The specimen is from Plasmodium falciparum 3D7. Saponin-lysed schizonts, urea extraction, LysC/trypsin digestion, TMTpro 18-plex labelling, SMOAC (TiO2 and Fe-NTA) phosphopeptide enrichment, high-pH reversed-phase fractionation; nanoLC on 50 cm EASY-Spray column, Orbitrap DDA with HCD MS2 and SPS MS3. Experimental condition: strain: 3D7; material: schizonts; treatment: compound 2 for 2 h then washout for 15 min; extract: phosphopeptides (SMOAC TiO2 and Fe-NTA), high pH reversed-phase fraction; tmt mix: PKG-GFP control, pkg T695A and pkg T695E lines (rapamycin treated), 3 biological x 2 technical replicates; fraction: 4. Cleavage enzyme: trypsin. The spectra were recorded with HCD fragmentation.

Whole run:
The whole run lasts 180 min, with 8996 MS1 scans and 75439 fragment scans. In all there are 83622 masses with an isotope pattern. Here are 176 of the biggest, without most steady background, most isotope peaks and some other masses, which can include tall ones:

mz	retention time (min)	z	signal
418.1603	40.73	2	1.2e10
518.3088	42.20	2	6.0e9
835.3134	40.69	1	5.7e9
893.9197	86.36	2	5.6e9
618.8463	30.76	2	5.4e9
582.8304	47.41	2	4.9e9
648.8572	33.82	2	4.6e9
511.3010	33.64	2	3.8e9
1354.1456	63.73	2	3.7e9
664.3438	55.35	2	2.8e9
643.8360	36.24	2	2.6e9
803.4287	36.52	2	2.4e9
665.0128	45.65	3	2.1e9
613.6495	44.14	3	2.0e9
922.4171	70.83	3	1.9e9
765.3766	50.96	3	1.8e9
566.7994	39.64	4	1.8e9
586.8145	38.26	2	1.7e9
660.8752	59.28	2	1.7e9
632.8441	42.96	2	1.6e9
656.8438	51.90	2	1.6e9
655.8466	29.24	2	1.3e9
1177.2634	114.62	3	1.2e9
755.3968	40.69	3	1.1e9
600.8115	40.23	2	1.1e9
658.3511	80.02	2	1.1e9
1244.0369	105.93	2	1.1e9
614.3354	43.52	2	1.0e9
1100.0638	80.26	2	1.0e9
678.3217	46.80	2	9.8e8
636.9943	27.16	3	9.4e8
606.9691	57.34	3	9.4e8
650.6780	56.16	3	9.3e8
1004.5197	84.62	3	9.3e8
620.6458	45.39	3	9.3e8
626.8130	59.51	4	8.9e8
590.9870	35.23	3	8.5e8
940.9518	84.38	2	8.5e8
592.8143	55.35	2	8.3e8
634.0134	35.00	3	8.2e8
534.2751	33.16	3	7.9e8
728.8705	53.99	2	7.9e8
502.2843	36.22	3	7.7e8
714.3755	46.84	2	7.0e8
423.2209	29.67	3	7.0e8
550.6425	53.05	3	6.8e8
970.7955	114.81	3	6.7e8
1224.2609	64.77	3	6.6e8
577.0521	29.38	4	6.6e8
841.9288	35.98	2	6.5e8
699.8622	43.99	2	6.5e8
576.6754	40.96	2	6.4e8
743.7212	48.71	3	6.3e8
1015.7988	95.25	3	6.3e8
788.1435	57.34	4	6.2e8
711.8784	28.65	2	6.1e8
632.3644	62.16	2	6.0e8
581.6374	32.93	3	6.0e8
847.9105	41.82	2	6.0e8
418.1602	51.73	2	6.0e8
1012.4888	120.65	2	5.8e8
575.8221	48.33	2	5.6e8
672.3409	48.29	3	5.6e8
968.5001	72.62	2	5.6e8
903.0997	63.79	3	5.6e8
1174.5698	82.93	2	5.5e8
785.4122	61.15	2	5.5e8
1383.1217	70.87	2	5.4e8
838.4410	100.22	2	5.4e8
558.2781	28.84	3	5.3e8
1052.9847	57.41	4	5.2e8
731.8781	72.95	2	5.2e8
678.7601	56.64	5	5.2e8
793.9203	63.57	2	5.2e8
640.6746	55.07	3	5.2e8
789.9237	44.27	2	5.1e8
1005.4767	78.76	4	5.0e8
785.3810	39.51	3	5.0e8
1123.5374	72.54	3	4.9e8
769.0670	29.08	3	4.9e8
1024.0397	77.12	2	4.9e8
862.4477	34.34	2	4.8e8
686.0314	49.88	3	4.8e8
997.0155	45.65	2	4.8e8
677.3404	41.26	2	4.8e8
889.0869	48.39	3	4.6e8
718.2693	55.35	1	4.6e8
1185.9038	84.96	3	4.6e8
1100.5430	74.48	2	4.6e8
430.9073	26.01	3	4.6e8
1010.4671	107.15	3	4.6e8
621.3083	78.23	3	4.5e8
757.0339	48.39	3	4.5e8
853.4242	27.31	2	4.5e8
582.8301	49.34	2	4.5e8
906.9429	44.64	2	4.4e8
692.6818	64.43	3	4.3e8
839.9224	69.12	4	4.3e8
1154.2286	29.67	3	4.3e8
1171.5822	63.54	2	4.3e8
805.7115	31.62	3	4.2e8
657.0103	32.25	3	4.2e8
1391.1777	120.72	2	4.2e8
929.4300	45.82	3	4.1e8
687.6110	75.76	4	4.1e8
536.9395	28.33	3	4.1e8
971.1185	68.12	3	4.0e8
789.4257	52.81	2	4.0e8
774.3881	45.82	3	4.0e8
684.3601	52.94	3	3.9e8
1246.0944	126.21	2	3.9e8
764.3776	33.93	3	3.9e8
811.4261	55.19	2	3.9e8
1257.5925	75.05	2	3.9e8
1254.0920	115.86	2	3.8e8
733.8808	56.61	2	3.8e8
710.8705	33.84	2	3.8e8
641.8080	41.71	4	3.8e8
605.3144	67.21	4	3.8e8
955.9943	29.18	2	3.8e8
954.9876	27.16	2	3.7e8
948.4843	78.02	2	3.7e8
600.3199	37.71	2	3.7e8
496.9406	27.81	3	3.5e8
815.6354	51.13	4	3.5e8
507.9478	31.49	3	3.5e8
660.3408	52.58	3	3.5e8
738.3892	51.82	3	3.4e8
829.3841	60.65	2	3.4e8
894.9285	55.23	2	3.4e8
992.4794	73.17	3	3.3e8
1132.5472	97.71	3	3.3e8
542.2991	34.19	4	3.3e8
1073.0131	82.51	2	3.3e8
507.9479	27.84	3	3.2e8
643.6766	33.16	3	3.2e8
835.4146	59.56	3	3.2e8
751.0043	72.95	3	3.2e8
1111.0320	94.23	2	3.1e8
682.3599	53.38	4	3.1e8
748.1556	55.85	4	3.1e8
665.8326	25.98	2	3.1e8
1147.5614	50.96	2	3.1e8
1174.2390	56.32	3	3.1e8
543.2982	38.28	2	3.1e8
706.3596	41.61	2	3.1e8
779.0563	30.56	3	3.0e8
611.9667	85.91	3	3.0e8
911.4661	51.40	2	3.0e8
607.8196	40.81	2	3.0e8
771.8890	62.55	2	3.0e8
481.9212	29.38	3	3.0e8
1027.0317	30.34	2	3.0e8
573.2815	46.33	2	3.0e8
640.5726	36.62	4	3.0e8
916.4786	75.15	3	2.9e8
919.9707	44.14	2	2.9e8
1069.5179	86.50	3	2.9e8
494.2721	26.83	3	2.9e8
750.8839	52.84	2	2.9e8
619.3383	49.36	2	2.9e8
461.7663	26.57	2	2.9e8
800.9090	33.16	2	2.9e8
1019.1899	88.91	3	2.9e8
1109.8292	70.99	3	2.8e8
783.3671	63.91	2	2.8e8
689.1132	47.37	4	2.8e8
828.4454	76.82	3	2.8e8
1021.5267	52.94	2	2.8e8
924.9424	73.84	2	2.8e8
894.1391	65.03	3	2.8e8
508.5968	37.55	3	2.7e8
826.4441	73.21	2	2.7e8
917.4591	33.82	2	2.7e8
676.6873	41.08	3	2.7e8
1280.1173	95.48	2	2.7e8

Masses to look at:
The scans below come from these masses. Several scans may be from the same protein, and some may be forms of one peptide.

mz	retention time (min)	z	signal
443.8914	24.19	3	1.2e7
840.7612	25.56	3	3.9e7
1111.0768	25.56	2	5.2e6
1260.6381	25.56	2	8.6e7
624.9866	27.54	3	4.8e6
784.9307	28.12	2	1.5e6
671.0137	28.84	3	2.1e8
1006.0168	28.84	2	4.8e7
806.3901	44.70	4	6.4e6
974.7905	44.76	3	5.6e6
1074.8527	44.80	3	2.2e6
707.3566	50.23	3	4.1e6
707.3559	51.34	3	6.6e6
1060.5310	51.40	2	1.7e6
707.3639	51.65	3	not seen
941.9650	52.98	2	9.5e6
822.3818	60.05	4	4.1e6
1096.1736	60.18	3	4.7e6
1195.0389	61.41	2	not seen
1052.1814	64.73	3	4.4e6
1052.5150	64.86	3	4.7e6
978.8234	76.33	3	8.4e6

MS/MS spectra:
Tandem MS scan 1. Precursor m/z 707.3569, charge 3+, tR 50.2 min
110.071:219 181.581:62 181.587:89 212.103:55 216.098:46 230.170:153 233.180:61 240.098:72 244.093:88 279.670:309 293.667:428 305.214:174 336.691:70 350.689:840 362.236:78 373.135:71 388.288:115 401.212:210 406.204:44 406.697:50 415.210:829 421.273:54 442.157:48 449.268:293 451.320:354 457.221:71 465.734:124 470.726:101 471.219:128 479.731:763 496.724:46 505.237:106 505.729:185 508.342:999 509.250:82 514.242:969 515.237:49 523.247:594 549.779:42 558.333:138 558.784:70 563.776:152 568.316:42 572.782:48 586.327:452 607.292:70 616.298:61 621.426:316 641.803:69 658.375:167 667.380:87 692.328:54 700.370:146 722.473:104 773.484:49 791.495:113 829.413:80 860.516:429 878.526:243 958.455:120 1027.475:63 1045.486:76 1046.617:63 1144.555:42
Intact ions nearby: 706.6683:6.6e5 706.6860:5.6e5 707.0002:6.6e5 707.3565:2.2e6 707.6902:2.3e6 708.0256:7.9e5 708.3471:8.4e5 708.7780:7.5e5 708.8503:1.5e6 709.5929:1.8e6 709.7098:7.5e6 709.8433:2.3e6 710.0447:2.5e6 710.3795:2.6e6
Peak labels: 451.32 [y1], 508.34 [y2], 621.43 [y3], 722.47 [y4], 362.24 [b1], 449.27 [b2], 586.33 [b3], 293.67 [b3²⁺], 700.37 [b4], 350.69 [b4²⁺], 829.41 [b5], 415.21 [b5²⁺], 958.46 [b6], 479.73 [b6²⁺], 1045.49 [b7], 523.25 [b7²⁺], 1144.56 [b8], 572.78 [b8²⁺], 616.30 [b9²⁺], 791.50 [y5-H3PO4], 878.53 [y6-H3PO4], 568.32 [b3-H2O], 406.20 [b5-H2O²⁺], 406.70 [b5-NH3²⁺], 470.73 [b6-H2O²⁺], 471.22 [b6-NH3²⁺], 1027.48 [b7-H2O], 514.24 [b7-H2O²⁺], 563.78 [b8-H2O²⁺], 607.29 [b9-H2O²⁺], 421.27 [a2], 558.33 [a3], 216.10 [internal-NE-CO], 244.09 [internal-NE], 373.14 [internal-NEE], 110.07 [H immonium], 305.21 [cleaved tag]
Putative IDs:
* (+304.21)-GSHNEESVSS(+79.97)TLGK(+304.21) (prob. 70%)
* (+304.21)-GSHNEESVS(+79.97)STLGK(+304.21) (prob. 25%)
Localization is not certain.
From: nicotinate phosphoribosyltransferase (PF3D7_0629100, C6KTC6)

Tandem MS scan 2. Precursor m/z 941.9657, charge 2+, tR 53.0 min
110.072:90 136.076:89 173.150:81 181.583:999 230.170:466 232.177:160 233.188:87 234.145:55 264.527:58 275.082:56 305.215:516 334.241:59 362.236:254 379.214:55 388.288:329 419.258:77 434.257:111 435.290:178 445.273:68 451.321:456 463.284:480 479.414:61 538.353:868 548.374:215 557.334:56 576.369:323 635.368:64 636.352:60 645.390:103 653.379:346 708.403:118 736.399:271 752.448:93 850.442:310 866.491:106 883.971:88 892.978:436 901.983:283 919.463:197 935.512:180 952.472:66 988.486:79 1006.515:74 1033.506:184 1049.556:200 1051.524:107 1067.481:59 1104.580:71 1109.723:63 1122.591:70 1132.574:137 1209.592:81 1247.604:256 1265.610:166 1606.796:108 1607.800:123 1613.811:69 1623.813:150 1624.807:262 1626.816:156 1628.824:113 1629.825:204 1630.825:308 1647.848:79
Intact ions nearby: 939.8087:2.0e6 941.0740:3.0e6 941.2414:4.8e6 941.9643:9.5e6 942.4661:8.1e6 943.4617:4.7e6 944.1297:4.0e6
Peak labels: 451.32 [y1], 538.35 [y2], 653.38 [y3], 752.45 [y4], 866.49 [y5], 362.24 [b1], 463.28 [b2], 576.37 [b3], 736.40 [b4], 850.44 [b5], 635.37 [y3-H2O], 636.35 [y3-NH3], 935.51 [y6-H3PO4], 1049.56 [y7-H3PO4], 1209.59 [y8-H3PO4], 445.27 [b2-H2O], 919.46 [b6-H3PO4], 1132.57 [b8-H3PO4], 1247.60 [b9-H3PO4], 334.24 [a1], 435.29 [a2], 548.37 [a3], 708.40 [a4], 892.98 [p-H3PO4²⁺], 275.08 [internal-C(+57.02)N], 305.22 [cleaved tag]
Putative IDs:
* (+304.21)-GTLC(+57.02)NS(+79.97)NVDSK(+304.21) (prob. 99%)
From: nicotinate phosphoribosyltransferase (PF3D7_0629100, C6KTC6)

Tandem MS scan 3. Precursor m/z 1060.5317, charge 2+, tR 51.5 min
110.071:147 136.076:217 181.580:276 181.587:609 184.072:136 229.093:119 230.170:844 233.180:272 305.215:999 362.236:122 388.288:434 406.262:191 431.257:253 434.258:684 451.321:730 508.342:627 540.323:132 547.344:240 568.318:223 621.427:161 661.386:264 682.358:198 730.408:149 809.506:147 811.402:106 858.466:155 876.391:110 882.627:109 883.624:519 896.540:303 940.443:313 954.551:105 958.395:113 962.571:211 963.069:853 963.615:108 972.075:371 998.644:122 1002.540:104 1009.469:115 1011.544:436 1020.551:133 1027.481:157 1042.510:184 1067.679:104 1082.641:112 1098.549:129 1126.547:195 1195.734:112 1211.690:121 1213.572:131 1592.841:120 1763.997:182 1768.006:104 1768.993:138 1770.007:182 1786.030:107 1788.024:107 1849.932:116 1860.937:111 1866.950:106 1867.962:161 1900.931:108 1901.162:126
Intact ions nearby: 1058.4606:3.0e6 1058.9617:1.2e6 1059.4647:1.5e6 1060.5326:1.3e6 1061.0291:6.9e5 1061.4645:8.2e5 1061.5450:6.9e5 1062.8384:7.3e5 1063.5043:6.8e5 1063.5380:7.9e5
Peak labels: 451.32 [y1], 508.34 [y2], 621.43 [y3], 809.51 [y5], 896.54 [y6], 1082.64 [y8], 1211.69 [y9], 362.24 [b1], 431.26 [b2-H3PO4], 568.32 [b3-H3PO4], 682.36 [b4-H3PO4], 811.40 [b5-H3PO4], 940.44 [b6-H3PO4], 1027.48 [b7-H3PO4], 1126.55 [b8-H3PO4], 1213.57 [b9-H3PO4], 1011.54 [p-H3PO4²⁺], 110.07 [H immonium], 305.22 [cleaved tag]
Putative IDs:
* (+304.21)-GS(+79.97)HNEESVSSTLGK(+304.21) (prob. 99%)
From: nicotinate phosphoribosyltransferase (PF3D7_0629100, C6KTC6)

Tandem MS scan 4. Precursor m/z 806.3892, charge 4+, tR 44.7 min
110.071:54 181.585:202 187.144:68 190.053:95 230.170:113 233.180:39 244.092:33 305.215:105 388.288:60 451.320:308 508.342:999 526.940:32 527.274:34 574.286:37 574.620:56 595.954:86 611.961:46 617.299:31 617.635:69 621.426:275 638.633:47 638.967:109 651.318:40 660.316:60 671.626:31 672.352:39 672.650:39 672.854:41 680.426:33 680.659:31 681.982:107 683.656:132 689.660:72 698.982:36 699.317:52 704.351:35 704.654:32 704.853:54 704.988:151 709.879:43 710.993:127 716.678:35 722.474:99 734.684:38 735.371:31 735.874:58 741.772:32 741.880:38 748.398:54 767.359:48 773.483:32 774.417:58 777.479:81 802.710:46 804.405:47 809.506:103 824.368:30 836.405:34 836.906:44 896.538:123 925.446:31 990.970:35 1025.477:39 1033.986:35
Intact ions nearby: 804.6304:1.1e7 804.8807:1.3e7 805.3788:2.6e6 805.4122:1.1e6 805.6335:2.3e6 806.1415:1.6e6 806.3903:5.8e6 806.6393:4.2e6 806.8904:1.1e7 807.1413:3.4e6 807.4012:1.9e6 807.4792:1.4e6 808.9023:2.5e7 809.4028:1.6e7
Peak labels: 451.32 [y1], 508.34 [y2], 621.43 [y3], 722.47 [y4], 809.51 [y5], 896.54 [y6], 836.41 [y12²⁺], 190.05 [b1], 704.35 [b9²⁺], 824.37 [b7-CH4SO], 244.09 [internal-EN], 110.07 [H immonium], 305.22 [cleaved tag], 704.85 [b9²⁺ iso1], 836.91 [y12²⁺ iso1]
Putative IDs:
* (+42.01)-M(+15.99)QGNRENSK(+304.21)GSHNEES(+79.97)VSSTLGK(+304.21) (prob. 50%)
* (+42.01)-M(+15.99)QGNRENSK(+304.21)GS(+79.97)HNEESVSSTLGK(+304.21) (prob. 30%)
Localization is not certain.
From: nicotinate phosphoribosyltransferase (PF3D7_0629100, C6KTC6), if the peptide is right

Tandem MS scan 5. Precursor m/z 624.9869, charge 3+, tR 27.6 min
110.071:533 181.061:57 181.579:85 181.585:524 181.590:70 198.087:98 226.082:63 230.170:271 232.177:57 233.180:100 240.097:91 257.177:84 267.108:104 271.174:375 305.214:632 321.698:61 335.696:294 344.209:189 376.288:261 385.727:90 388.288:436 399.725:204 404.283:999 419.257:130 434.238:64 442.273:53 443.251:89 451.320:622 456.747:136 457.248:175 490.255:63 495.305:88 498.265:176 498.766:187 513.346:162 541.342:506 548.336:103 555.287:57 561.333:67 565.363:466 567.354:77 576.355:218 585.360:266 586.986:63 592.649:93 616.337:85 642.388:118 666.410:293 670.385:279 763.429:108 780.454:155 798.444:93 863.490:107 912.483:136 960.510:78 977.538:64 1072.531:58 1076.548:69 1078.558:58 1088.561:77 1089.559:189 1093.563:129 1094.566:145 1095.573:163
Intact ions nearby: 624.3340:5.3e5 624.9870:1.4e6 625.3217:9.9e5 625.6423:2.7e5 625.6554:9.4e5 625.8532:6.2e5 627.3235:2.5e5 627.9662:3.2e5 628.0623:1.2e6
Peak labels: 451.32 [y1], 565.36 [y2], 666.41 [y3], 780.45 [y4], 404.28 [b1], 541.34 [b2], 271.17 [b2²⁺], 670.39 [b3], 335.70 [b3²⁺], 798.44 [b4], 399.73 [b4²⁺], 912.48 [b5], 456.75 [b5²⁺], 548.34 [y2-NH3], 763.43 [y4-NH3], 863.49 [y5-H3PO4], 977.54 [y6-H3PO4], 498.27 [b6-H3PO4²⁺], 555.29 [b7-H3PO4²⁺], 376.29 [a1], 513.35 [a2], 642.39 [a3], 267.11 [internal-HE], 110.07 [H immonium], 305.21 [cleaved tag], 498.77 [b6-H3PO4²⁺ iso1]
Putative IDs:
* (+304.21)-VHEQNT(+79.97)NTNK(+304.21) (prob. 99%)
From: Merozoite surface protein MSA180 (PF3D7_1014100, Q8IJQ4)

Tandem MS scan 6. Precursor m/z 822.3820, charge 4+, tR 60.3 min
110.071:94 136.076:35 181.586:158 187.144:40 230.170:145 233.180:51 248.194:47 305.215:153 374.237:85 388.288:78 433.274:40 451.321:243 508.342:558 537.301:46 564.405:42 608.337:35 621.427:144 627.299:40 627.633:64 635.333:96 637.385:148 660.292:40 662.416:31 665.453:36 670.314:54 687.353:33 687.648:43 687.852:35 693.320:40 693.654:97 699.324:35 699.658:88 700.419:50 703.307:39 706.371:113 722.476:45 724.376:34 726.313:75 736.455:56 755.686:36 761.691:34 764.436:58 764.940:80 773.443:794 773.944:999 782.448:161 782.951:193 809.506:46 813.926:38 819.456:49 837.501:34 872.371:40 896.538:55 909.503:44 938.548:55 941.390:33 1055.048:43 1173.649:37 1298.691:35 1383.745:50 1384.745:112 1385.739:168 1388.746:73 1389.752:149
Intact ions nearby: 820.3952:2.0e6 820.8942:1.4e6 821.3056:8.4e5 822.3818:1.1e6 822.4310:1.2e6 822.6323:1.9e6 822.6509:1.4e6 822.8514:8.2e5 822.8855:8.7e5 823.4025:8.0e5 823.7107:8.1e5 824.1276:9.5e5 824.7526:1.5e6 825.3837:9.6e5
Peak labels: 451.32 [y1], 508.34 [y2], 621.43 [y3], 722.48 [y4], 809.51 [y5], 896.54 [y6], 872.37 [b7], 941.39 [b8-H3PO4], 687.35 [b9-H3PO4²⁺], 110.07 [H immonium], 305.22 [cleaved tag], 687.85 [b9-H3PO4²⁺ iso1]
Putative IDs:
* (+42.01)-MQGNRENS(+79.97)K(+304.21)GS(+79.97)HNEESVSSTLGK(+304.21) (prob. 45%)
* (+42.01)-MQGNRENS(+79.97)K(+304.21)GSHNEES(+79.97)VSSTLGK(+304.21) (prob. 35%)
* (+42.01)-MQGNRENSK(+304.21)GS(+79.97)HNEES(+79.97)VSSTLGK(+304.21) (prob. 5%)
Localization is not certain.
From: nicotinate phosphoribosyltransferase (PF3D7_0629100, C6KTC6)

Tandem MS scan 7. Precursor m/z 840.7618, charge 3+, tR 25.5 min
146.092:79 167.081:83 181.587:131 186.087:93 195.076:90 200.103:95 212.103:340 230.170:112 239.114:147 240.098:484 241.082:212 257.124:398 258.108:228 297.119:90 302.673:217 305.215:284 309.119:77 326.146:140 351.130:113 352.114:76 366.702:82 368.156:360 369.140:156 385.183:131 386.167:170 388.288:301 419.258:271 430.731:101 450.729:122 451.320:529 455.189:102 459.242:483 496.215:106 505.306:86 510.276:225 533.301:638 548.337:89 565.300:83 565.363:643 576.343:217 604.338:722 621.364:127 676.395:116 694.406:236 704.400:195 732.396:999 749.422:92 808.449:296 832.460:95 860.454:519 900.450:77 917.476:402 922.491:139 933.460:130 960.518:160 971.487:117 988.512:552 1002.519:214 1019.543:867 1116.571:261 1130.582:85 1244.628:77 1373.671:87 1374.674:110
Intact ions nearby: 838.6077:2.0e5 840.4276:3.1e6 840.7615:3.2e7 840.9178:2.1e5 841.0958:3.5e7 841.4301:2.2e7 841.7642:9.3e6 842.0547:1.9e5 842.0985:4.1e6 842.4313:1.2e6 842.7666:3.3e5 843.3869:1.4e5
Peak labels: 451.32 [y1], 565.36 [y2], 694.41 [y3], 808.45 [y4], 922.49 [y5], 1019.54 [y6], 510.28 [y6²⁺], 419.26 [b1], 533.30 [b2], 604.34 [b3], 732.40 [b4], 860.45 [b5], 917.48 [b6], 988.51 [b7], 1116.57 [b8], 1244.63 [b9], 1373.67 [b10], 548.34 [y2-NH3], 676.40 [y3-H2O], 1002.52 [y6-NH3], 1130.58 [y7-NH3], 565.30 [y7-H2O²⁺], 900.45 [b6-NH3], 971.49 [b7-NH3], 505.31 [a2], 576.34 [a3], 704.40 [a4], 832.46 [a5], 960.52 [a7], 186.09 [internal-NA], 200.10 [internal-AQ], 212.10 [internal-PN], 240.10 [internal-QE-H2O], 257.12 [internal-QQ], 258.11 [internal-QE], 326.15 [internal-PNN], 368.16 [internal-QQE-H2O], 385.18 [internal-AQQG], 386.17 [internal-QQE], 455.19 [internal-PNNE], 305.22 [cleaved tag], 1374.67 [b10 iso1]
Putative IDs:
* (+304.21)-NNAQQGAQQEQPNNENK(+304.21) (prob. 99%)
From: Heat shock protein 70 (PF3D7_1134000, Q8II24)

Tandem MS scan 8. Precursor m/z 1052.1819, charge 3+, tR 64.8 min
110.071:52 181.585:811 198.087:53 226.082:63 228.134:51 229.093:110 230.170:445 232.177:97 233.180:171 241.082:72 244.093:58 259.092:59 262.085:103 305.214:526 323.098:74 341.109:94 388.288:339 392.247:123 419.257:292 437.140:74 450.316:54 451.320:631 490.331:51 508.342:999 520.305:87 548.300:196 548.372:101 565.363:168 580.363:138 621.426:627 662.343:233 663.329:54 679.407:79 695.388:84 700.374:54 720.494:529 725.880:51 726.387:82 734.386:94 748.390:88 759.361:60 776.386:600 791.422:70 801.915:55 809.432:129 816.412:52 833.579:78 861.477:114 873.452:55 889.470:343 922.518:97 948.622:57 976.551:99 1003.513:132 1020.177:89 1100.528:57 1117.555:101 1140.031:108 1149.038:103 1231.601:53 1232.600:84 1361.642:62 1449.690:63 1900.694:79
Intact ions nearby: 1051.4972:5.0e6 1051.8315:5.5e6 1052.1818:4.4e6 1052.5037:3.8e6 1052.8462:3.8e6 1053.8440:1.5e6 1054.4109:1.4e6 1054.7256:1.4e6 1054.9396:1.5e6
Peak labels: 451.32 [y1], 508.34 [y2], 621.43 [y3], 720.49 [y4], 833.58 [y5], 419.26 [b1], 548.30 [b2], 662.34 [b3], 776.39 [b4], 889.47 [b5], 1003.51 [b6], 1117.56 [b7], 1231.60 [b8], 490.33 [y2-H2O], 759.36 [b4-NH3], 1100.53 [b7-NH3], 520.31 [a2], 748.39 [a4], 861.48 [a5], 226.08 [internal-EN-H2O], 228.13 [internal-NI], 229.09 [internal-NN], 244.09 [internal-EN], 262.09 [internal-NM(+15.99)], 305.21 [cleaved tag]
Putative IDs:
* (+304.21)-NENNINNNEDNQNDNM(+15.99)NIVLGK(+304.21) (prob. 99%)
From: Merozoite surface protein MSA180 (PF3D7_1014100, Q8IJQ4)

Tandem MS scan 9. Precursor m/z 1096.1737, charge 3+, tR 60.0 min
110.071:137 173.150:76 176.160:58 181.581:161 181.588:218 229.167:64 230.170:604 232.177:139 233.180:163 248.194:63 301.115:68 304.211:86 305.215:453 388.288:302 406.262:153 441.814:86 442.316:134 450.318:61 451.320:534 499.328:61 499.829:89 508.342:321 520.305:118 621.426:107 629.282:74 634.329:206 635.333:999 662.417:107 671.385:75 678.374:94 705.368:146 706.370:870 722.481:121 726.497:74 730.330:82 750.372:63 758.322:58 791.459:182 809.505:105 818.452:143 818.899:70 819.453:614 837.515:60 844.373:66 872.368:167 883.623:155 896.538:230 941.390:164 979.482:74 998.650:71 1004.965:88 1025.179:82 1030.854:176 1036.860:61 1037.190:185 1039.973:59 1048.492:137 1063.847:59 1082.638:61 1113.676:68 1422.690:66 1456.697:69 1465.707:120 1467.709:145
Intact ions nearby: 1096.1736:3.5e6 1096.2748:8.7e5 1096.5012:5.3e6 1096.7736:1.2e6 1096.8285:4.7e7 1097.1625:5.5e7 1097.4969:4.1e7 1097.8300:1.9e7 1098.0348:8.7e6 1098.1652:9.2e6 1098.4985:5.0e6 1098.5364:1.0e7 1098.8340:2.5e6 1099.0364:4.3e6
Compared with scan 3, the neutral mass is about 1166.45 Da heavier. Recurring here: that scan's y1, y2, y3, y5, y6 and y8.
Peak labels: 451.32 [y1], 508.34 [y2], 621.43 [y3], 809.51 [y5], 896.54 [y6], 1082.64 [y8], 629.28 [b5], 758.32 [b6], 872.37 [b7], 941.39 [b8-H3PO4], 730.33 [a6], 844.37 [a7], 110.07 [H immonium], 305.22 [cleaved tag]
Putative IDs:
* (+42.01)-MQGNRENS(+79.97)K(+304.21)GS(+79.97)HNEESVSSTLGK(+304.21) (prob. 90%)
From: nicotinate phosphoribosyltransferase (PF3D7_0629100, C6KTC6)

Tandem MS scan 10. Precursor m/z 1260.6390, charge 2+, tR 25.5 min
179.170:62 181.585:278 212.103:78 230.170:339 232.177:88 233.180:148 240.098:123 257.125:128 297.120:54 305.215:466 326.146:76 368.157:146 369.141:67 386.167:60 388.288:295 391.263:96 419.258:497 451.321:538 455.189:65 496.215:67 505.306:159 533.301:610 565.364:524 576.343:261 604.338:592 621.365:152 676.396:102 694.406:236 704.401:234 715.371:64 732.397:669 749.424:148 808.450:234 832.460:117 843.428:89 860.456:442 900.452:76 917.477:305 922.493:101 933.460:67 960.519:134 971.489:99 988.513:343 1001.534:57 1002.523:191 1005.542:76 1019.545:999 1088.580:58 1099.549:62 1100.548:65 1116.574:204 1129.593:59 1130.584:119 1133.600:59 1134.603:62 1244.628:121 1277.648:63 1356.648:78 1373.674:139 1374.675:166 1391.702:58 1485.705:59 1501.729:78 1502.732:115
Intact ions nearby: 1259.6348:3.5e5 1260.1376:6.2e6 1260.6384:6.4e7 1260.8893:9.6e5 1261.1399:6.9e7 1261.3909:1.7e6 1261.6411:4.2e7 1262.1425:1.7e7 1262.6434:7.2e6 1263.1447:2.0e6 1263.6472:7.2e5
The same neutral mass as scan 7, at another charge and at about the same time. Recurring here: scan 7's b9, b10, y1, y2, y3, y4, y5 and y6.
Peak labels: 451.32 [y1], 565.36 [y2], 694.41 [y3], 808.45 [y4], 922.49 [y5], 1019.55 [y6], 419.26 [b1], 533.30 [b2], 604.34 [b3], 732.40 [b4], 860.46 [b5], 917.48 [b6], 988.51 [b7], 1116.57 [b8], 1244.63 [b9], 1373.67 [b10], 1501.73 [b11], 676.40 [y3-H2O], 1001.53 [y6-H2O], 1002.52 [y6-NH3], 1129.59 [y7-H2O], 1130.58 [y7-NH3], 715.37 [b4-NH3], 843.43 [b5-NH3], 900.45 [b6-NH3], 971.49 [b7-NH3], 1099.55 [b8-NH3], 1356.65 [b10-NH3], 391.26 [a1], 505.31 [a2], 576.34 [a3], 704.40 [a4], 832.46 [a5], 960.52 [a7], 1088.58 [a8], 212.10 [internal-PN], 257.13 [internal-QQ], 326.15 [internal-PNN], 368.16 [internal-QQE-H2O], 386.17 [internal-QQE], 455.19 [internal-PNNE], 305.22 [cleaved tag], 1100.55 [b8-NH3 iso1], 1374.68 [b10 iso1], 1502.73 [b11 iso1]
Putative IDs:
* (+304.21)-NNAQQGAQQEQPNNENK(+304.21) (prob. 99%)
From: Heat shock protein 70 (PF3D7_1134000, Q8II24)

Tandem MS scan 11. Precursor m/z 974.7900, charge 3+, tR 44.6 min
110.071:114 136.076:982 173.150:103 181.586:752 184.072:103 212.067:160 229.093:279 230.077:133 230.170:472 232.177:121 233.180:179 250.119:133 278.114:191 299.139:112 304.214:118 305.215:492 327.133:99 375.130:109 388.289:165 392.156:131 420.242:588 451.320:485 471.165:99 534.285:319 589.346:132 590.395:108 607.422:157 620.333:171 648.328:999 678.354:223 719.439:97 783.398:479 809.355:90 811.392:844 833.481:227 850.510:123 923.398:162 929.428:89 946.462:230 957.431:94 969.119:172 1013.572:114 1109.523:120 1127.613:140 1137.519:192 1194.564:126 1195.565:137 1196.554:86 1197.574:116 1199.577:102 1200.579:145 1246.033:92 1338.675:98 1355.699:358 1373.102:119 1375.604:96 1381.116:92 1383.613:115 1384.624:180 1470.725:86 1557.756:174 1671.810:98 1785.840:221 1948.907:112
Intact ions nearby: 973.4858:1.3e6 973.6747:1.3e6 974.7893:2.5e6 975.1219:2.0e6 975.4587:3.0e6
Peak labels: 451.32 [y1], 607.42 [y2], 304.21 [y2²⁺], 850.51 [y4], 1013.57 [y5], 1127.61 [y6], 1355.70 [y8], 678.35 [y8²⁺], 1470.73 [y9], 1557.76 [y10], 1671.81 [y11], 1785.84 [y12], 1948.91 [y13], 420.24 [b1], 534.29 [b2], 648.33 [b3], 811.39 [b4], 1137.52 [b6], 590.40 [y2-NH3], 719.44 [y3-NH3], 833.48 [y4-NH3], 1338.68 [y8-NH3], 957.43 [b5-NH3], 620.33 [a3], 783.40 [a4], 1109.52 [a6], 969.12 [p-NH3³⁺], 229.09 [internal-NN], 230.08 [internal-DN], 250.12 [internal-NY-CO], 278.11 [internal-NY], 299.14 [internal-YY-CO], 327.13 [internal-YY], 392.16 [internal-NNY], 136.08 [Y immonium], 305.22 [cleaved tag]
Putative IDs:
* (+304.21)-DNNYYYNNSDNNNYNERK(+304.21) (prob. 99%)
From: Merozoite surface protein MSA180 (PF3D7_1014100, Q8IJQ4)

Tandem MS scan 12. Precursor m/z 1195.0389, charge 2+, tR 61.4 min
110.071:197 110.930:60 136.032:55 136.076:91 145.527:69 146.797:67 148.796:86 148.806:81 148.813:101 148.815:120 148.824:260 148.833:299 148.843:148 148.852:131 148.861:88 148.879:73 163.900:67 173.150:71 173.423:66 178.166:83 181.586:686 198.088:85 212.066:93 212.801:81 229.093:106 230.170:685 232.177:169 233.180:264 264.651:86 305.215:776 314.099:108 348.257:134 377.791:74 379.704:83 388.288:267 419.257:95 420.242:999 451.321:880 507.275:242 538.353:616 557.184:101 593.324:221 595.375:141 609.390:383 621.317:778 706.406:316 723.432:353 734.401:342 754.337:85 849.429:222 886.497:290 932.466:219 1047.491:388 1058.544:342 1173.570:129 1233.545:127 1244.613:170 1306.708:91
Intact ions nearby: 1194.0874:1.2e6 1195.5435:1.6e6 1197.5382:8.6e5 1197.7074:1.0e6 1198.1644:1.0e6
Peak labels: 451.32 [y1], 538.35 [y2], 609.39 [y3], 723.43 [y4], 886.50 [y5], 1058.54 [y7], 1173.57 [y8], 1244.61 [y9], 420.24 [b1], 507.28 [b2], 621.32 [b3], 734.40 [b4], 849.43 [b5], 706.41 [y4-NH3], 932.47 [b6-H3PO4], 1047.49 [b7-H3PO4], 593.32 [a3], 136.08 [Y immonium], 305.22 [cleaved tag]
Putative IDs:
* (+304.21)-DSNIDT(+79.97)DADGDYNASK(+304.21) (prob. 99%)
From: V-type proton ATPase subunit D, putative (PF3D7_1341900, Q8IDS0)

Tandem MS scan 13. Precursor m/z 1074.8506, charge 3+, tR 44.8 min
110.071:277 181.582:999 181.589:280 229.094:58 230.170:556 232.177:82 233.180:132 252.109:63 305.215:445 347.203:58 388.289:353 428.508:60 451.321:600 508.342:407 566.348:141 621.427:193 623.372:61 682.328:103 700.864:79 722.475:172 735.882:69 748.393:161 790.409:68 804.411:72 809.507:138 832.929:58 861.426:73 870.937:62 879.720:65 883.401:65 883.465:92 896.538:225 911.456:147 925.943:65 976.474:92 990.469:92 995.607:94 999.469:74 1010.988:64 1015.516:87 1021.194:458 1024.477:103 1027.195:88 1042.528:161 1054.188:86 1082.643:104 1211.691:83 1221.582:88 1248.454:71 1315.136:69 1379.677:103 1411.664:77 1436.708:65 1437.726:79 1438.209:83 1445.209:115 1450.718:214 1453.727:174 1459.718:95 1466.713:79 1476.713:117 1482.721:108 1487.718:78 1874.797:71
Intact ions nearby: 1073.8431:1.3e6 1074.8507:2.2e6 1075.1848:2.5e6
Compared with scan 9, this peptide measures about 63.97 Da lighter. Recurring here: scan 9's y1, y2, y3, y5, y6 and y8.
Peak labels: 451.32 [y1], 508.34 [y2], 621.43 [y3], 722.48 [y4], 809.51 [y5], 896.54 [y6], 995.61 [y7], 1082.64 [y8], 1211.69 [y9], 110.07 [H immonium], 305.22 [cleaved tag]
Putative IDs:
* (+42.01)-M(+15.99)QGNRENSK(+304.21)GS(+79.97)HNEESVSSTLGK(+304.21) (prob. 50%)
* (+42.01)-M(+15.99)QGNRENS(+79.97)K(+304.21)GSHNEESVSSTLGK(+304.21) (prob. 35%)
Localization is not certain.
From: nicotinate phosphoribosyltransferase (PF3D7_0629100, C6KTC6)

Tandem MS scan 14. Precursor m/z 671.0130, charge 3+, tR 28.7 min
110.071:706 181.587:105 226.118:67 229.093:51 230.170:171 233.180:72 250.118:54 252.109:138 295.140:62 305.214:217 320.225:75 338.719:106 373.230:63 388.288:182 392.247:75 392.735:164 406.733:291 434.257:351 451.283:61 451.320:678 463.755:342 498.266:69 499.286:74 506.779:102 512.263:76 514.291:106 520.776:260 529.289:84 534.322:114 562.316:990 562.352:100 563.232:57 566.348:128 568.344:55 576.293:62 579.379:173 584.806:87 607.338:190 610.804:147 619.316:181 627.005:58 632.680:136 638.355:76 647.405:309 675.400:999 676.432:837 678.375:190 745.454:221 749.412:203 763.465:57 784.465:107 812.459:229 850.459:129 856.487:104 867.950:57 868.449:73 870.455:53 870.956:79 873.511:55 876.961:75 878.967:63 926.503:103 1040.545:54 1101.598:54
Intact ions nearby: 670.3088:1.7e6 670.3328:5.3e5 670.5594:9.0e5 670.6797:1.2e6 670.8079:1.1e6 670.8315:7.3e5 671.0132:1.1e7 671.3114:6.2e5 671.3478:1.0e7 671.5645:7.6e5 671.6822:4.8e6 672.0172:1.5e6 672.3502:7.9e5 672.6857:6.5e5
Peak labels: 451.32 [y1], 579.38 [y2], 676.43 [y3], 338.72 [y3²⁺], 434.26 [b1], 562.32 [b2], 675.40 [b3], 812.46 [b4], 406.73 [b4²⁺], 926.50 [b5], 463.76 [b5²⁺], 1040.55 [b6], 520.78 [b6²⁺], 584.81 [b7²⁺], 562.35 [y2-NH3], 745.45 [y4-H3PO4], 373.23 [y4-H3PO4²⁺], 873.51 [y5-H3PO4], 1101.60 [y7-H3PO4], 512.26 [b6-NH3²⁺], 576.29 [b7-NH3²⁺], 619.32 [b8-H3PO4²⁺], 534.32 [a2], 647.41 [a3], 784.47 [a4], 638.36 [p-H3PO4³⁺], 226.12 [internal-PQ], 229.09 [internal-NN], 252.11 [internal-HN], 110.07 [H immonium], 305.21 [cleaved tag]
Putative IDs:
* (+304.21)-EQIHNNQS(+79.97)PQK(+304.21) (prob. 99%)
From: Rhoptry protein ROP14 (PF3D7_0613300, C6KSX6)

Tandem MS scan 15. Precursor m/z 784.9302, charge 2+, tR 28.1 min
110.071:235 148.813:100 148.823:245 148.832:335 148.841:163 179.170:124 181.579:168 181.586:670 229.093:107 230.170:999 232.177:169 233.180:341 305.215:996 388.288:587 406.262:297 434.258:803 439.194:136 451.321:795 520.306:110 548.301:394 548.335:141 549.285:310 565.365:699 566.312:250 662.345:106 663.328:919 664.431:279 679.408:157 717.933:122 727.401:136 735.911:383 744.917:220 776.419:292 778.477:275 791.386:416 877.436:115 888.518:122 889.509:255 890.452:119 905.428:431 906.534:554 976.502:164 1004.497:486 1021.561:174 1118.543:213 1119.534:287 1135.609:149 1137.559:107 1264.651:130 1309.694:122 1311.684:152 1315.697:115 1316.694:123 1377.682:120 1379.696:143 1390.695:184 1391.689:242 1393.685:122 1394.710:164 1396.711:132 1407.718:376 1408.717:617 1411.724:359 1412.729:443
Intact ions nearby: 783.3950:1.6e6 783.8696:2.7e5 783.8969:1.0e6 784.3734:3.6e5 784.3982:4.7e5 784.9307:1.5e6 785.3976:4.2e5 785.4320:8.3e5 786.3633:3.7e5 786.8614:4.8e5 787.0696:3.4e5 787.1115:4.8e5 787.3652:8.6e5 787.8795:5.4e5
Peak labels: 451.32 [y1], 565.37 [y2], 664.43 [y3], 1021.56 [y6], 1135.61 [y7], 434.26 [b1], 548.30 [b2], 662.35 [b3], 905.43 [b5], 1004.50 [b6], 1118.54 [b7], 548.34 [y2-NH3], 889.51 [y5-H2O], 406.26 [a1], 520.31 [a2], 877.44 [a5], 976.50 [a6], 776.42 [p-NH3²⁺], 305.22 [cleaved tag]
Putative IDs:
* (+304.21)-ENNQDVNK(+304.21) (prob. 80%)
From: RNA-binding protein, putative (PF3D7_1132100, Q8II44), if the peptide is right

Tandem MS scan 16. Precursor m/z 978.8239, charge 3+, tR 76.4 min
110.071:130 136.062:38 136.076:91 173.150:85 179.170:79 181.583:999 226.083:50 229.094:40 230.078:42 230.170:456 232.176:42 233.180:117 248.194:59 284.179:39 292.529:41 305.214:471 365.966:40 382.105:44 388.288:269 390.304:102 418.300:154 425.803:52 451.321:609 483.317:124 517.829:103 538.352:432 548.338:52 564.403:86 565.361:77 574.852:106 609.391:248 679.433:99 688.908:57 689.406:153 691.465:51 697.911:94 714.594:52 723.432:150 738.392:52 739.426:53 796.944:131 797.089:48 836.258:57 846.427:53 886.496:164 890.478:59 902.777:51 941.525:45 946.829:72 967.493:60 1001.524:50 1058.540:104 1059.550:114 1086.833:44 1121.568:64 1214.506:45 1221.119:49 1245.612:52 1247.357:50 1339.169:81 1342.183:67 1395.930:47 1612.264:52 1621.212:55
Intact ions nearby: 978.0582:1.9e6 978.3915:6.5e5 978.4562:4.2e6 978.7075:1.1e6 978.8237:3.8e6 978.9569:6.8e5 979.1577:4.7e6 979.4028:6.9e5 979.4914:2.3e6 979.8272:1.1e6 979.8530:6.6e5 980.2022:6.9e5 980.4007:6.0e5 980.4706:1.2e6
Relative to scan 12, this peptide measures about 545.39 Da heavier. Recurring here: scan 12's y1, y2, y3, y4, y5 and y7.
Peak labels: 451.32 [y1], 538.35 [y2], 609.39 [y3], 723.43 [y4], 886.50 [y5], 1001.52 [y6], 1058.54 [y7], 418.30 [b1], 425.80 [b2²⁺], 483.32 [b3²⁺], 517.83 [b4-H3PO4²⁺], 574.85 [b5-H3PO4²⁺], 688.91 [b7-H3PO4²⁺], 739.43 [b8-H3PO4²⁺], 796.94 [b9-H3PO4²⁺], 390.30 [a1], 136.08 [Y immonium], 305.21 [cleaved tag], 1059.55 [y7 iso1]
Putative IDs:
* (+304.21)-LK(+304.21)DS(+79.97)NIDTDADGDYNASK(+304.21) (prob. 99%)
From: V-type proton ATPase subunit D, putative (PF3D7_1341900, Q8IDS0)

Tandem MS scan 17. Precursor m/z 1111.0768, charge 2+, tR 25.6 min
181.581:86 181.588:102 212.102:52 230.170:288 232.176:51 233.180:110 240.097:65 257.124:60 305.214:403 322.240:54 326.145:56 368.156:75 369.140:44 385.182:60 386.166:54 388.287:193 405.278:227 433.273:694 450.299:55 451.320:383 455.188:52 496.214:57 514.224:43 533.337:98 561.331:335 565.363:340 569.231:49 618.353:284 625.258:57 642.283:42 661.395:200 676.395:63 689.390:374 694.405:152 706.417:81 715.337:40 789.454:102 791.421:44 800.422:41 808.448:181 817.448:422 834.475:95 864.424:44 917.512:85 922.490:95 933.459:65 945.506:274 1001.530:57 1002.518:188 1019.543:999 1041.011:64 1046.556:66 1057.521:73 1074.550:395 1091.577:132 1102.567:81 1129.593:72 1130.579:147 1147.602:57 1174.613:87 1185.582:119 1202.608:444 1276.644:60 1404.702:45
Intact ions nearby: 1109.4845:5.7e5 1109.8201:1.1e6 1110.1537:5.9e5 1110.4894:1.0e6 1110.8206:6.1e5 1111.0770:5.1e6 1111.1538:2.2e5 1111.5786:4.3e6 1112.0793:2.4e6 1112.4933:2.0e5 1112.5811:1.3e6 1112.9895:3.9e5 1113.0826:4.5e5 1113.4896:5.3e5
Compared with scan 10, this peptide measures about 299.12 Da lighter. The two peak together, so the shorter may have broken off the longer in the ion source. Recurring here: that scan's y1, y2, y3, y4, y5 and y6. Moved by the same mass: that scan's b4 to 433.27 (b1 here), b5 to 561.33 (b2 here), b6 to 618.35 (b3 here), b7 to 689.39 (b4 here), b8 to 817.45 (b5 here).
Peak labels: 451.32 [y1], 565.36 [y2], 694.41 [y3], 808.45 [y4], 922.49 [y5], 1019.54 [y6], 1147.60 [y7], 1276.64 [y8], 1404.70 [y9], 433.27 [b1], 561.33 [b2], 618.35 [b3], 689.39 [b4], 817.45 [b5], 945.51 [b6], 1074.55 [b7], 1202.61 [b8], 676.40 [y3-H2O], 791.42 [y4-NH3], 1001.53 [y6-H2O], 1002.52 [y6-NH3], 1129.59 [y7-H2O], 1130.58 [y7-NH3], 800.42 [b5-NH3], 1057.52 [b7-NH3], 1185.58 [b8-NH3], 405.28 [a1], 533.34 [a2], 661.40 [a4], 789.45 [a5], 917.51 [a6], 1046.56 [a7], 1174.61 [a8], 1102.57 [p-NH3²⁺], 212.10 [internal-PN], 257.12 [internal-QQ], 326.15 [internal-PNN], 368.16 [internal-QQE-H2O], 385.18 [internal-QGAQ], 386.17 [internal-QQE], 455.19 [internal-PNNE], 514.22 [internal-QQEQ], 569.23 [internal-PNNEN], 305.21 [cleaved tag]
Putative IDs:
* (+304.21)-QQGAQQEQPNNENK(+304.21) (prob. 99%)
From: Heat shock protein 70 (PF3D7_1134000, Q8II24)

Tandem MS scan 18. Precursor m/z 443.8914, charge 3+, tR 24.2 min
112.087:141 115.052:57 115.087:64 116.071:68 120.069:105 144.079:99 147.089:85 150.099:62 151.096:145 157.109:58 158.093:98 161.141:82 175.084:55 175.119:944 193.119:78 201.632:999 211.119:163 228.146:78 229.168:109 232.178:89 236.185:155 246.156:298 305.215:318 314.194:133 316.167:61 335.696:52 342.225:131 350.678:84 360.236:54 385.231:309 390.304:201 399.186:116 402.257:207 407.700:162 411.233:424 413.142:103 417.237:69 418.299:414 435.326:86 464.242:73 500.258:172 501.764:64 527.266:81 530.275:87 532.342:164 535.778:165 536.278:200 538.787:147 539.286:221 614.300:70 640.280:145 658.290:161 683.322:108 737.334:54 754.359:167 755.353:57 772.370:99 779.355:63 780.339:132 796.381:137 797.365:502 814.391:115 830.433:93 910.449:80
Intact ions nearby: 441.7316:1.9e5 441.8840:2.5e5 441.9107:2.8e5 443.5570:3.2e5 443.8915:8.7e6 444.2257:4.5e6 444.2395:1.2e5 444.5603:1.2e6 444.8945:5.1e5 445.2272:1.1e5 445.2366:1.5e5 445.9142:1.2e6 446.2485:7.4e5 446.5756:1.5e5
Peak labels: 175.12 [y1], 402.26 [y3], 201.63 [y3²⁺], 316.17 [y5²⁺], 418.30 [b1], 532.34 [b2], 157.11 [y1-H2O], 158.09 [y1-NH3], 314.19 [y2-NH3], 385.23 [y3-NH3], 193.12 [y3-NH3²⁺], 500.26 [y4-NH3], 614.30 [y5-NH3], 350.68 [y6-H3PO4²⁺], 814.39 [y7-H3PO4], 407.70 [y7-H3PO4²⁺], 830.43 [b5-H3PO4], 390.30 [a1], 411.23 [p-H3PO4³⁺], 228.15 [internal-AR], 112.09 [R-NH3 immonium], 305.22 [cleaved tag]
Putative IDs:
* (+304.21)-LNS(+79.97)NDARR (prob. 99%)
From: CUGBP Elav-like family member 2, putative (PF3D7_1409800, Q8ILZ7)

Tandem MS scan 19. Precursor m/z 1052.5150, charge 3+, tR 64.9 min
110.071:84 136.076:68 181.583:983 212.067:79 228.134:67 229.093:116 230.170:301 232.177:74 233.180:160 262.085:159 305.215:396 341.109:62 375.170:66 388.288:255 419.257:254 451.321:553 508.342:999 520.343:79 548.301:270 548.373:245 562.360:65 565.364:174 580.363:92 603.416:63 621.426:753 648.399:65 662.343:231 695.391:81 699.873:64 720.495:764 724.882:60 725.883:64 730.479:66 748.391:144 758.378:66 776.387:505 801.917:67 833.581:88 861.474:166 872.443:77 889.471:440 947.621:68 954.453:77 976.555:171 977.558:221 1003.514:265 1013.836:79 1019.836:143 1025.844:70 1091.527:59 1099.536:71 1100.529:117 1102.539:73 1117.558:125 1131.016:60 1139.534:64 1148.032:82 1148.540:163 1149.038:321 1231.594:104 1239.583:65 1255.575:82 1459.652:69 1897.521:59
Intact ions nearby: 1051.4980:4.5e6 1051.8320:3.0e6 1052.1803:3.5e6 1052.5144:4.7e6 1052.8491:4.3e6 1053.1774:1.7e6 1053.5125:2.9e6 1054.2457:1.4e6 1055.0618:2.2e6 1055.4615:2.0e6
Peak labels: 451.32 [y1], 508.34 [y2], 621.43 [y3], 720.50 [y4], 833.58 [y5], 947.62 [y6], 419.26 [b1], 548.30 [b2], 662.34 [b3], 776.39 [b4], 889.47 [b5], 1003.51 [b6], 1117.56 [b7], 1231.59 [b8], 603.42 [y3-H2O], 758.38 [b4-H2O], 872.44 [b5-NH3], 1100.53 [b7-NH3], 748.39 [a4], 861.47 [a5], 228.13 [internal-NI], 229.09 [internal-NN], 262.09 [internal-NM(+15.99)], 375.17 [internal-M(+15.99)NI], 305.22 [cleaved tag]
Putative IDs:
* (+304.21)-NENNINNNEDNQNDNM(+15.99)NIVLGK(+304.21) via the M+1 peak (prob. 85%)
* (+304.21)-NENNINNNEDN(+0.98)QNDNM(+15.99)NIVLGK(+304.21) (prob. 5%)
Deamidation and a 13C precursor both add about 1 Da.
From: Merozoite surface protein MSA180 (PF3D7_1014100, Q8IJQ4)

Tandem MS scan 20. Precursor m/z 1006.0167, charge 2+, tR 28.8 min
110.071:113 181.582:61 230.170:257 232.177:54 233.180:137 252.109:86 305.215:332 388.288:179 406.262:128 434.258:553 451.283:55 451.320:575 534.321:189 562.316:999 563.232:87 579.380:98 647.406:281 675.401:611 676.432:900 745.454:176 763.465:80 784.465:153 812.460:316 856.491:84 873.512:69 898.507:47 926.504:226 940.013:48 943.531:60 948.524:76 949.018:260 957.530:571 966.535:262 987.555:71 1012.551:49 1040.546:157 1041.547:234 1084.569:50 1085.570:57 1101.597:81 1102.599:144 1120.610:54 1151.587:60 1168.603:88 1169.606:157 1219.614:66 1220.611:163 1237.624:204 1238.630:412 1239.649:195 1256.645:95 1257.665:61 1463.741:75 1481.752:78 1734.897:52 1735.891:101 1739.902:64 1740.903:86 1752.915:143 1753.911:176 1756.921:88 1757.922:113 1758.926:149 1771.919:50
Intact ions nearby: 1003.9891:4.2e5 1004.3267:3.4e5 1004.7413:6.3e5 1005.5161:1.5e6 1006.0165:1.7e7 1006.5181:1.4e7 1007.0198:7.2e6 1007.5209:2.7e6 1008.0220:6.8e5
Same neutral mass as scan 14, at another charge and at about the same time. Recurring here: scan 14's b2, b3, b4, b5, b6, y1, y2 and y3.
Peak labels: 451.32 [y1], 579.38 [y2], 676.43 [y3], 434.26 [b1], 562.32 [b2], 675.40 [b3], 812.46 [b4], 926.50 [b5], 1040.55 [b6], 1168.60 [b7], 745.45 [y4-H3PO4], 873.51 [y5-H3PO4], 987.56 [y6-H3PO4], 1101.60 [y7-H3PO4], 1151.59 [b7-NH3], 1237.62 [b8-H3PO4], 406.26 [a1], 534.32 [a2], 647.41 [a3], 784.47 [a4], 898.51 [a5], 1012.55 [a6], 252.11 [internal-HN], 110.07 [H immonium], 305.22 [cleaved tag]
Putative IDs:
* (+304.21)-EQIHNNQS(+79.97)PQK(+304.21) (prob. 99%)
From: Rhoptry protein ROP14 (PF3D7_0613300, C6KSX6)

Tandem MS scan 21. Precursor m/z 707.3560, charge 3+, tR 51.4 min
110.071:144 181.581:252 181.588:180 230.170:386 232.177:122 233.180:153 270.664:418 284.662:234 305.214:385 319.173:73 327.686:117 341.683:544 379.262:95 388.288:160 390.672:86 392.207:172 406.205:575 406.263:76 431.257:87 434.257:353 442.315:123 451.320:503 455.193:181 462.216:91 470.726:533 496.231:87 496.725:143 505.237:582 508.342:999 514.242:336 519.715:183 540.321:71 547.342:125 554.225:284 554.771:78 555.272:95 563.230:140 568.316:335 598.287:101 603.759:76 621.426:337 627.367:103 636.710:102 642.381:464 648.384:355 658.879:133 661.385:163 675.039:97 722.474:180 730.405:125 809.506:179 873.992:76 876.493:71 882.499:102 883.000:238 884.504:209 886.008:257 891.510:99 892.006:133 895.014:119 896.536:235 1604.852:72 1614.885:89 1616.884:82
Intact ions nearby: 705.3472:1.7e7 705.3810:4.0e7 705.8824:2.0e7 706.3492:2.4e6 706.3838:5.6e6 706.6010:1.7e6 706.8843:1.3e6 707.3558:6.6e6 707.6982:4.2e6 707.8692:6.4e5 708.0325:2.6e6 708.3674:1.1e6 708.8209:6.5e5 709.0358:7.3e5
The same neutral mass as scan 3, in a different charge state and at about the same time. Recurring here: scan 3's y1, y2, y3, y5 and y6.
Peak labels: 451.32 [y1], 508.34 [y2], 621.43 [y3], 722.47 [y4], 809.51 [y5], 896.54 [y6], 390.67 [b4²⁺], 455.19 [b5²⁺], 519.72 [b6²⁺], 563.23 [b7²⁺], 431.26 [b2-H3PO4], 568.32 [b3-H3PO4], 284.66 [b3-H3PO4²⁺], 341.68 [b4-H3PO4²⁺], 406.21 [b5-H3PO4²⁺], 470.73 [b6-H3PO4²⁺], 514.24 [b7-H3PO4²⁺], 554.23 [b7-H2O²⁺], 603.76 [b8-H2O²⁺], 110.07 [H immonium], 305.21 [cleaved tag]
Putative IDs:
* (+304.21)-GS(+79.97)HNEESVSSTLGK(+304.21) (prob. 99%)
From: nicotinate phosphoribosyltransferase (PF3D7_0629100, C6KTC6)

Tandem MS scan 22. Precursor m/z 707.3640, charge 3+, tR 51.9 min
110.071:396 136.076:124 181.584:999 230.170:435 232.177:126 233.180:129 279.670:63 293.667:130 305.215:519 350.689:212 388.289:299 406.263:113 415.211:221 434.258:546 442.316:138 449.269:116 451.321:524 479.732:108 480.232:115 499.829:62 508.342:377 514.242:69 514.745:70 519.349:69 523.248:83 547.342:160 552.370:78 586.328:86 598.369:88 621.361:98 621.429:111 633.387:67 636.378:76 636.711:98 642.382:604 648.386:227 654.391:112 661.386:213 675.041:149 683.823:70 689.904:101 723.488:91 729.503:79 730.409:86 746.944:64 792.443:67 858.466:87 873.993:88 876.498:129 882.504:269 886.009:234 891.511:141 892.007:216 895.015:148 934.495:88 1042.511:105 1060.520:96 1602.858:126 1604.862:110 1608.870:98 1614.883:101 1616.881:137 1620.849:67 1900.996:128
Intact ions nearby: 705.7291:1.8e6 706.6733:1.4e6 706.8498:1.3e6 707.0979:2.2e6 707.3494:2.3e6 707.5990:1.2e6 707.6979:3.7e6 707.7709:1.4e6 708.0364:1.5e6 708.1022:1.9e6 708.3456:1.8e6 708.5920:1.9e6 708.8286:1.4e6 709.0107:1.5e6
Peak labels: 451.32 [y1], 508.34 [y2], 621.43 [y3], 449.27 [b2], 586.33 [b3], 293.67 [b3²⁺], 350.69 [b4²⁺], 415.21 [b5²⁺], 479.73 [b6²⁺], 523.25 [b7²⁺], 514.24 [b7-H2O²⁺], 110.07 [H immonium], 305.22 [cleaved tag], 480.23 [b6²⁺ iso1], 514.75 [b7-H2O²⁺ iso1]
Putative IDs:
* (+304.21)-GSHNEESVSS(+79.97)TLGK(+304.21) (prob. 30%)
* (+304.21)-GSHNEESVS(+79.97)STLGK(+304.21) (prob. 25%)
* (+304.21)-GSHNEES(+79.97)VSSTLGK(+304.21) (prob. 20%)
* (+304.21)-GSHNEESVSST(+79.97)LGK(+304.21) (prob. 10%)
Localization is not certain.
From: nicotinate phosphoribosyltransferase (PF3D7_0629100, C6KTC6)

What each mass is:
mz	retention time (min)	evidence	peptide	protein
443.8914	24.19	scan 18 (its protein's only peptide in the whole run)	(+304.21)-LNS(+79.97)NDARR	CUGBP Elav-like family member 2, putative (Q8ILZ7) (rests on one peptide)
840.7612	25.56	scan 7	(+304.21)-NNAQQGAQQEQPNNENK(+304.21)	Heat shock protein 70 (Q8II24)
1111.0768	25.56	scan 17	(+304.21)-QQGAQQEQPNNENK(+304.21)	Heat shock protein 70 (Q8II24)
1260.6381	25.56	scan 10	(+304.21)-NNAQQGAQQEQPNNENK(+304.21)	Heat shock protein 70 (Q8II24)
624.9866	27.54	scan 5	(+304.21)-VHEQNT(+79.97)NTNK(+304.21)	Merozoite surface protein MSA180 (Q8IJQ4)
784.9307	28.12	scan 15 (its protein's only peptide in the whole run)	(+304.21)-ENNQDVNK(+304.21) (uncertain)	RNA-binding protein, putative (Q8II44), if the peptide is right (rests on one peptide)
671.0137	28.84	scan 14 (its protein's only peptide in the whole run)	(+304.21)-EQIHNNQS(+79.97)PQK(+304.21)	Rhoptry protein ROP14 (C6KSX6) (rests on one peptide)
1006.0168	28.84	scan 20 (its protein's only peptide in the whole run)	(+304.21)-EQIHNNQS(+79.97)PQK(+304.21)	Rhoptry protein ROP14 (C6KSX6) (rests on one peptide)
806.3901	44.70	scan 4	(+42.01)-M(+15.99)QGNRENSK(+304.21)GSHNEES(+79.97)VSSTLGK(+304.21) (only a guess)	nicotinate phosphoribosyltransferase (C6KTC6), if the peptide is right
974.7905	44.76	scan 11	(+304.21)-DNNYYYNNSDNNNYNERK(+304.21)	Merozoite surface protein MSA180 (Q8IJQ4)
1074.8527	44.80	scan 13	(+42.01)-M(+15.99)QGNRENSK(+304.21)GS(+79.97)HNEESVSSTLGK(+304.21) (site uncertain)	nicotinate phosphoribosyltransferase (C6KTC6)
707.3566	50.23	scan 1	(+304.21)-GSHNEESVSS(+79.97)TLGK(+304.21) (site uncertain)	nicotinate phosphoribosyltransferase (C6KTC6)
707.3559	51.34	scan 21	(+304.21)-GS(+79.97)HNEESVSSTLGK(+304.21)	nicotinate phosphoribosyltransferase (C6KTC6)
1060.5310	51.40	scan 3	(+304.21)-GS(+79.97)HNEESVSSTLGK(+304.21)	nicotinate phosphoribosyltransferase (C6KTC6)
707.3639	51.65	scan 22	(+304.21)-GSHNEESVSS(+79.97)TLGK(+304.21) (site uncertain)	nicotinate phosphoribosyltransferase (C6KTC6)
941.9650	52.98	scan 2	(+304.21)-GTLC(+57.02)NS(+79.97)NVDSK(+304.21)	nicotinate phosphoribosyltransferase (C6KTC6)
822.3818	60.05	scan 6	(+42.01)-MQGNRENS(+79.97)K(+304.21)GS(+79.97)HNEESVSSTLGK(+304.21) (site uncertain)	nicotinate phosphoribosyltransferase (C6KTC6)
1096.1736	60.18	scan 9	(+42.01)-MQGNRENS(+79.97)K(+304.21)GS(+79.97)HNEESVSSTLGK(+304.21)	nicotinate phosphoribosyltransferase (C6KTC6)
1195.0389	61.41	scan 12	(+304.21)-DSNIDT(+79.97)DADGDYNASK(+304.21)	V-type proton ATPase subunit D, putative (Q8IDS0)
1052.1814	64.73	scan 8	(+304.21)-NENNINNNEDNQNDNM(+15.99)NIVLGK(+304.21)	Merozoite surface protein MSA180 (Q8IJQ4)
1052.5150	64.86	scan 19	(+304.21)-NENNINNNEDNQNDNM(+15.99)NIVLGK(+304.21) via the M+1 peak	Merozoite surface protein MSA180 (Q8IJQ4)
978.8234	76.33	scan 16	(+304.21)-LK(+304.21)DS(+79.97)NIDTDADGDYNASK(+304.21)	V-type proton ATPase subunit D, putative (Q8IDS0)

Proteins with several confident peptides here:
- Scans 1, 2, 3, 6, 9, 13, 21 and 22: 3 peptides of nicotinate phosphoribosyltransferase (PF3D7_0629100, C6KTC6). These scans cover residues 1-23 and 100-110 of its 665 residues. Scan 4 may belong here too.
- Scans 5, 8, 11 and 19: 3 peptides of Merozoite surface protein MSA180 (PF3D7_1014100, Q8IJQ4). These scans cover residues 162-171, 390-411 and 883-900 of its 1455 residues.
- Scans 7, 10 and 17: 2 peptides of Heat shock protein 70 (PF3D7_1134000, Q8II24). These scans cover residues 639-655 of its 663 residues.
- Scans 12 and 16: 2 peptides of V-type proton ATPase subunit D, putative (PF3D7_1341900, Q8IDS0). These scans cover residues 214-231 of its 247 residues.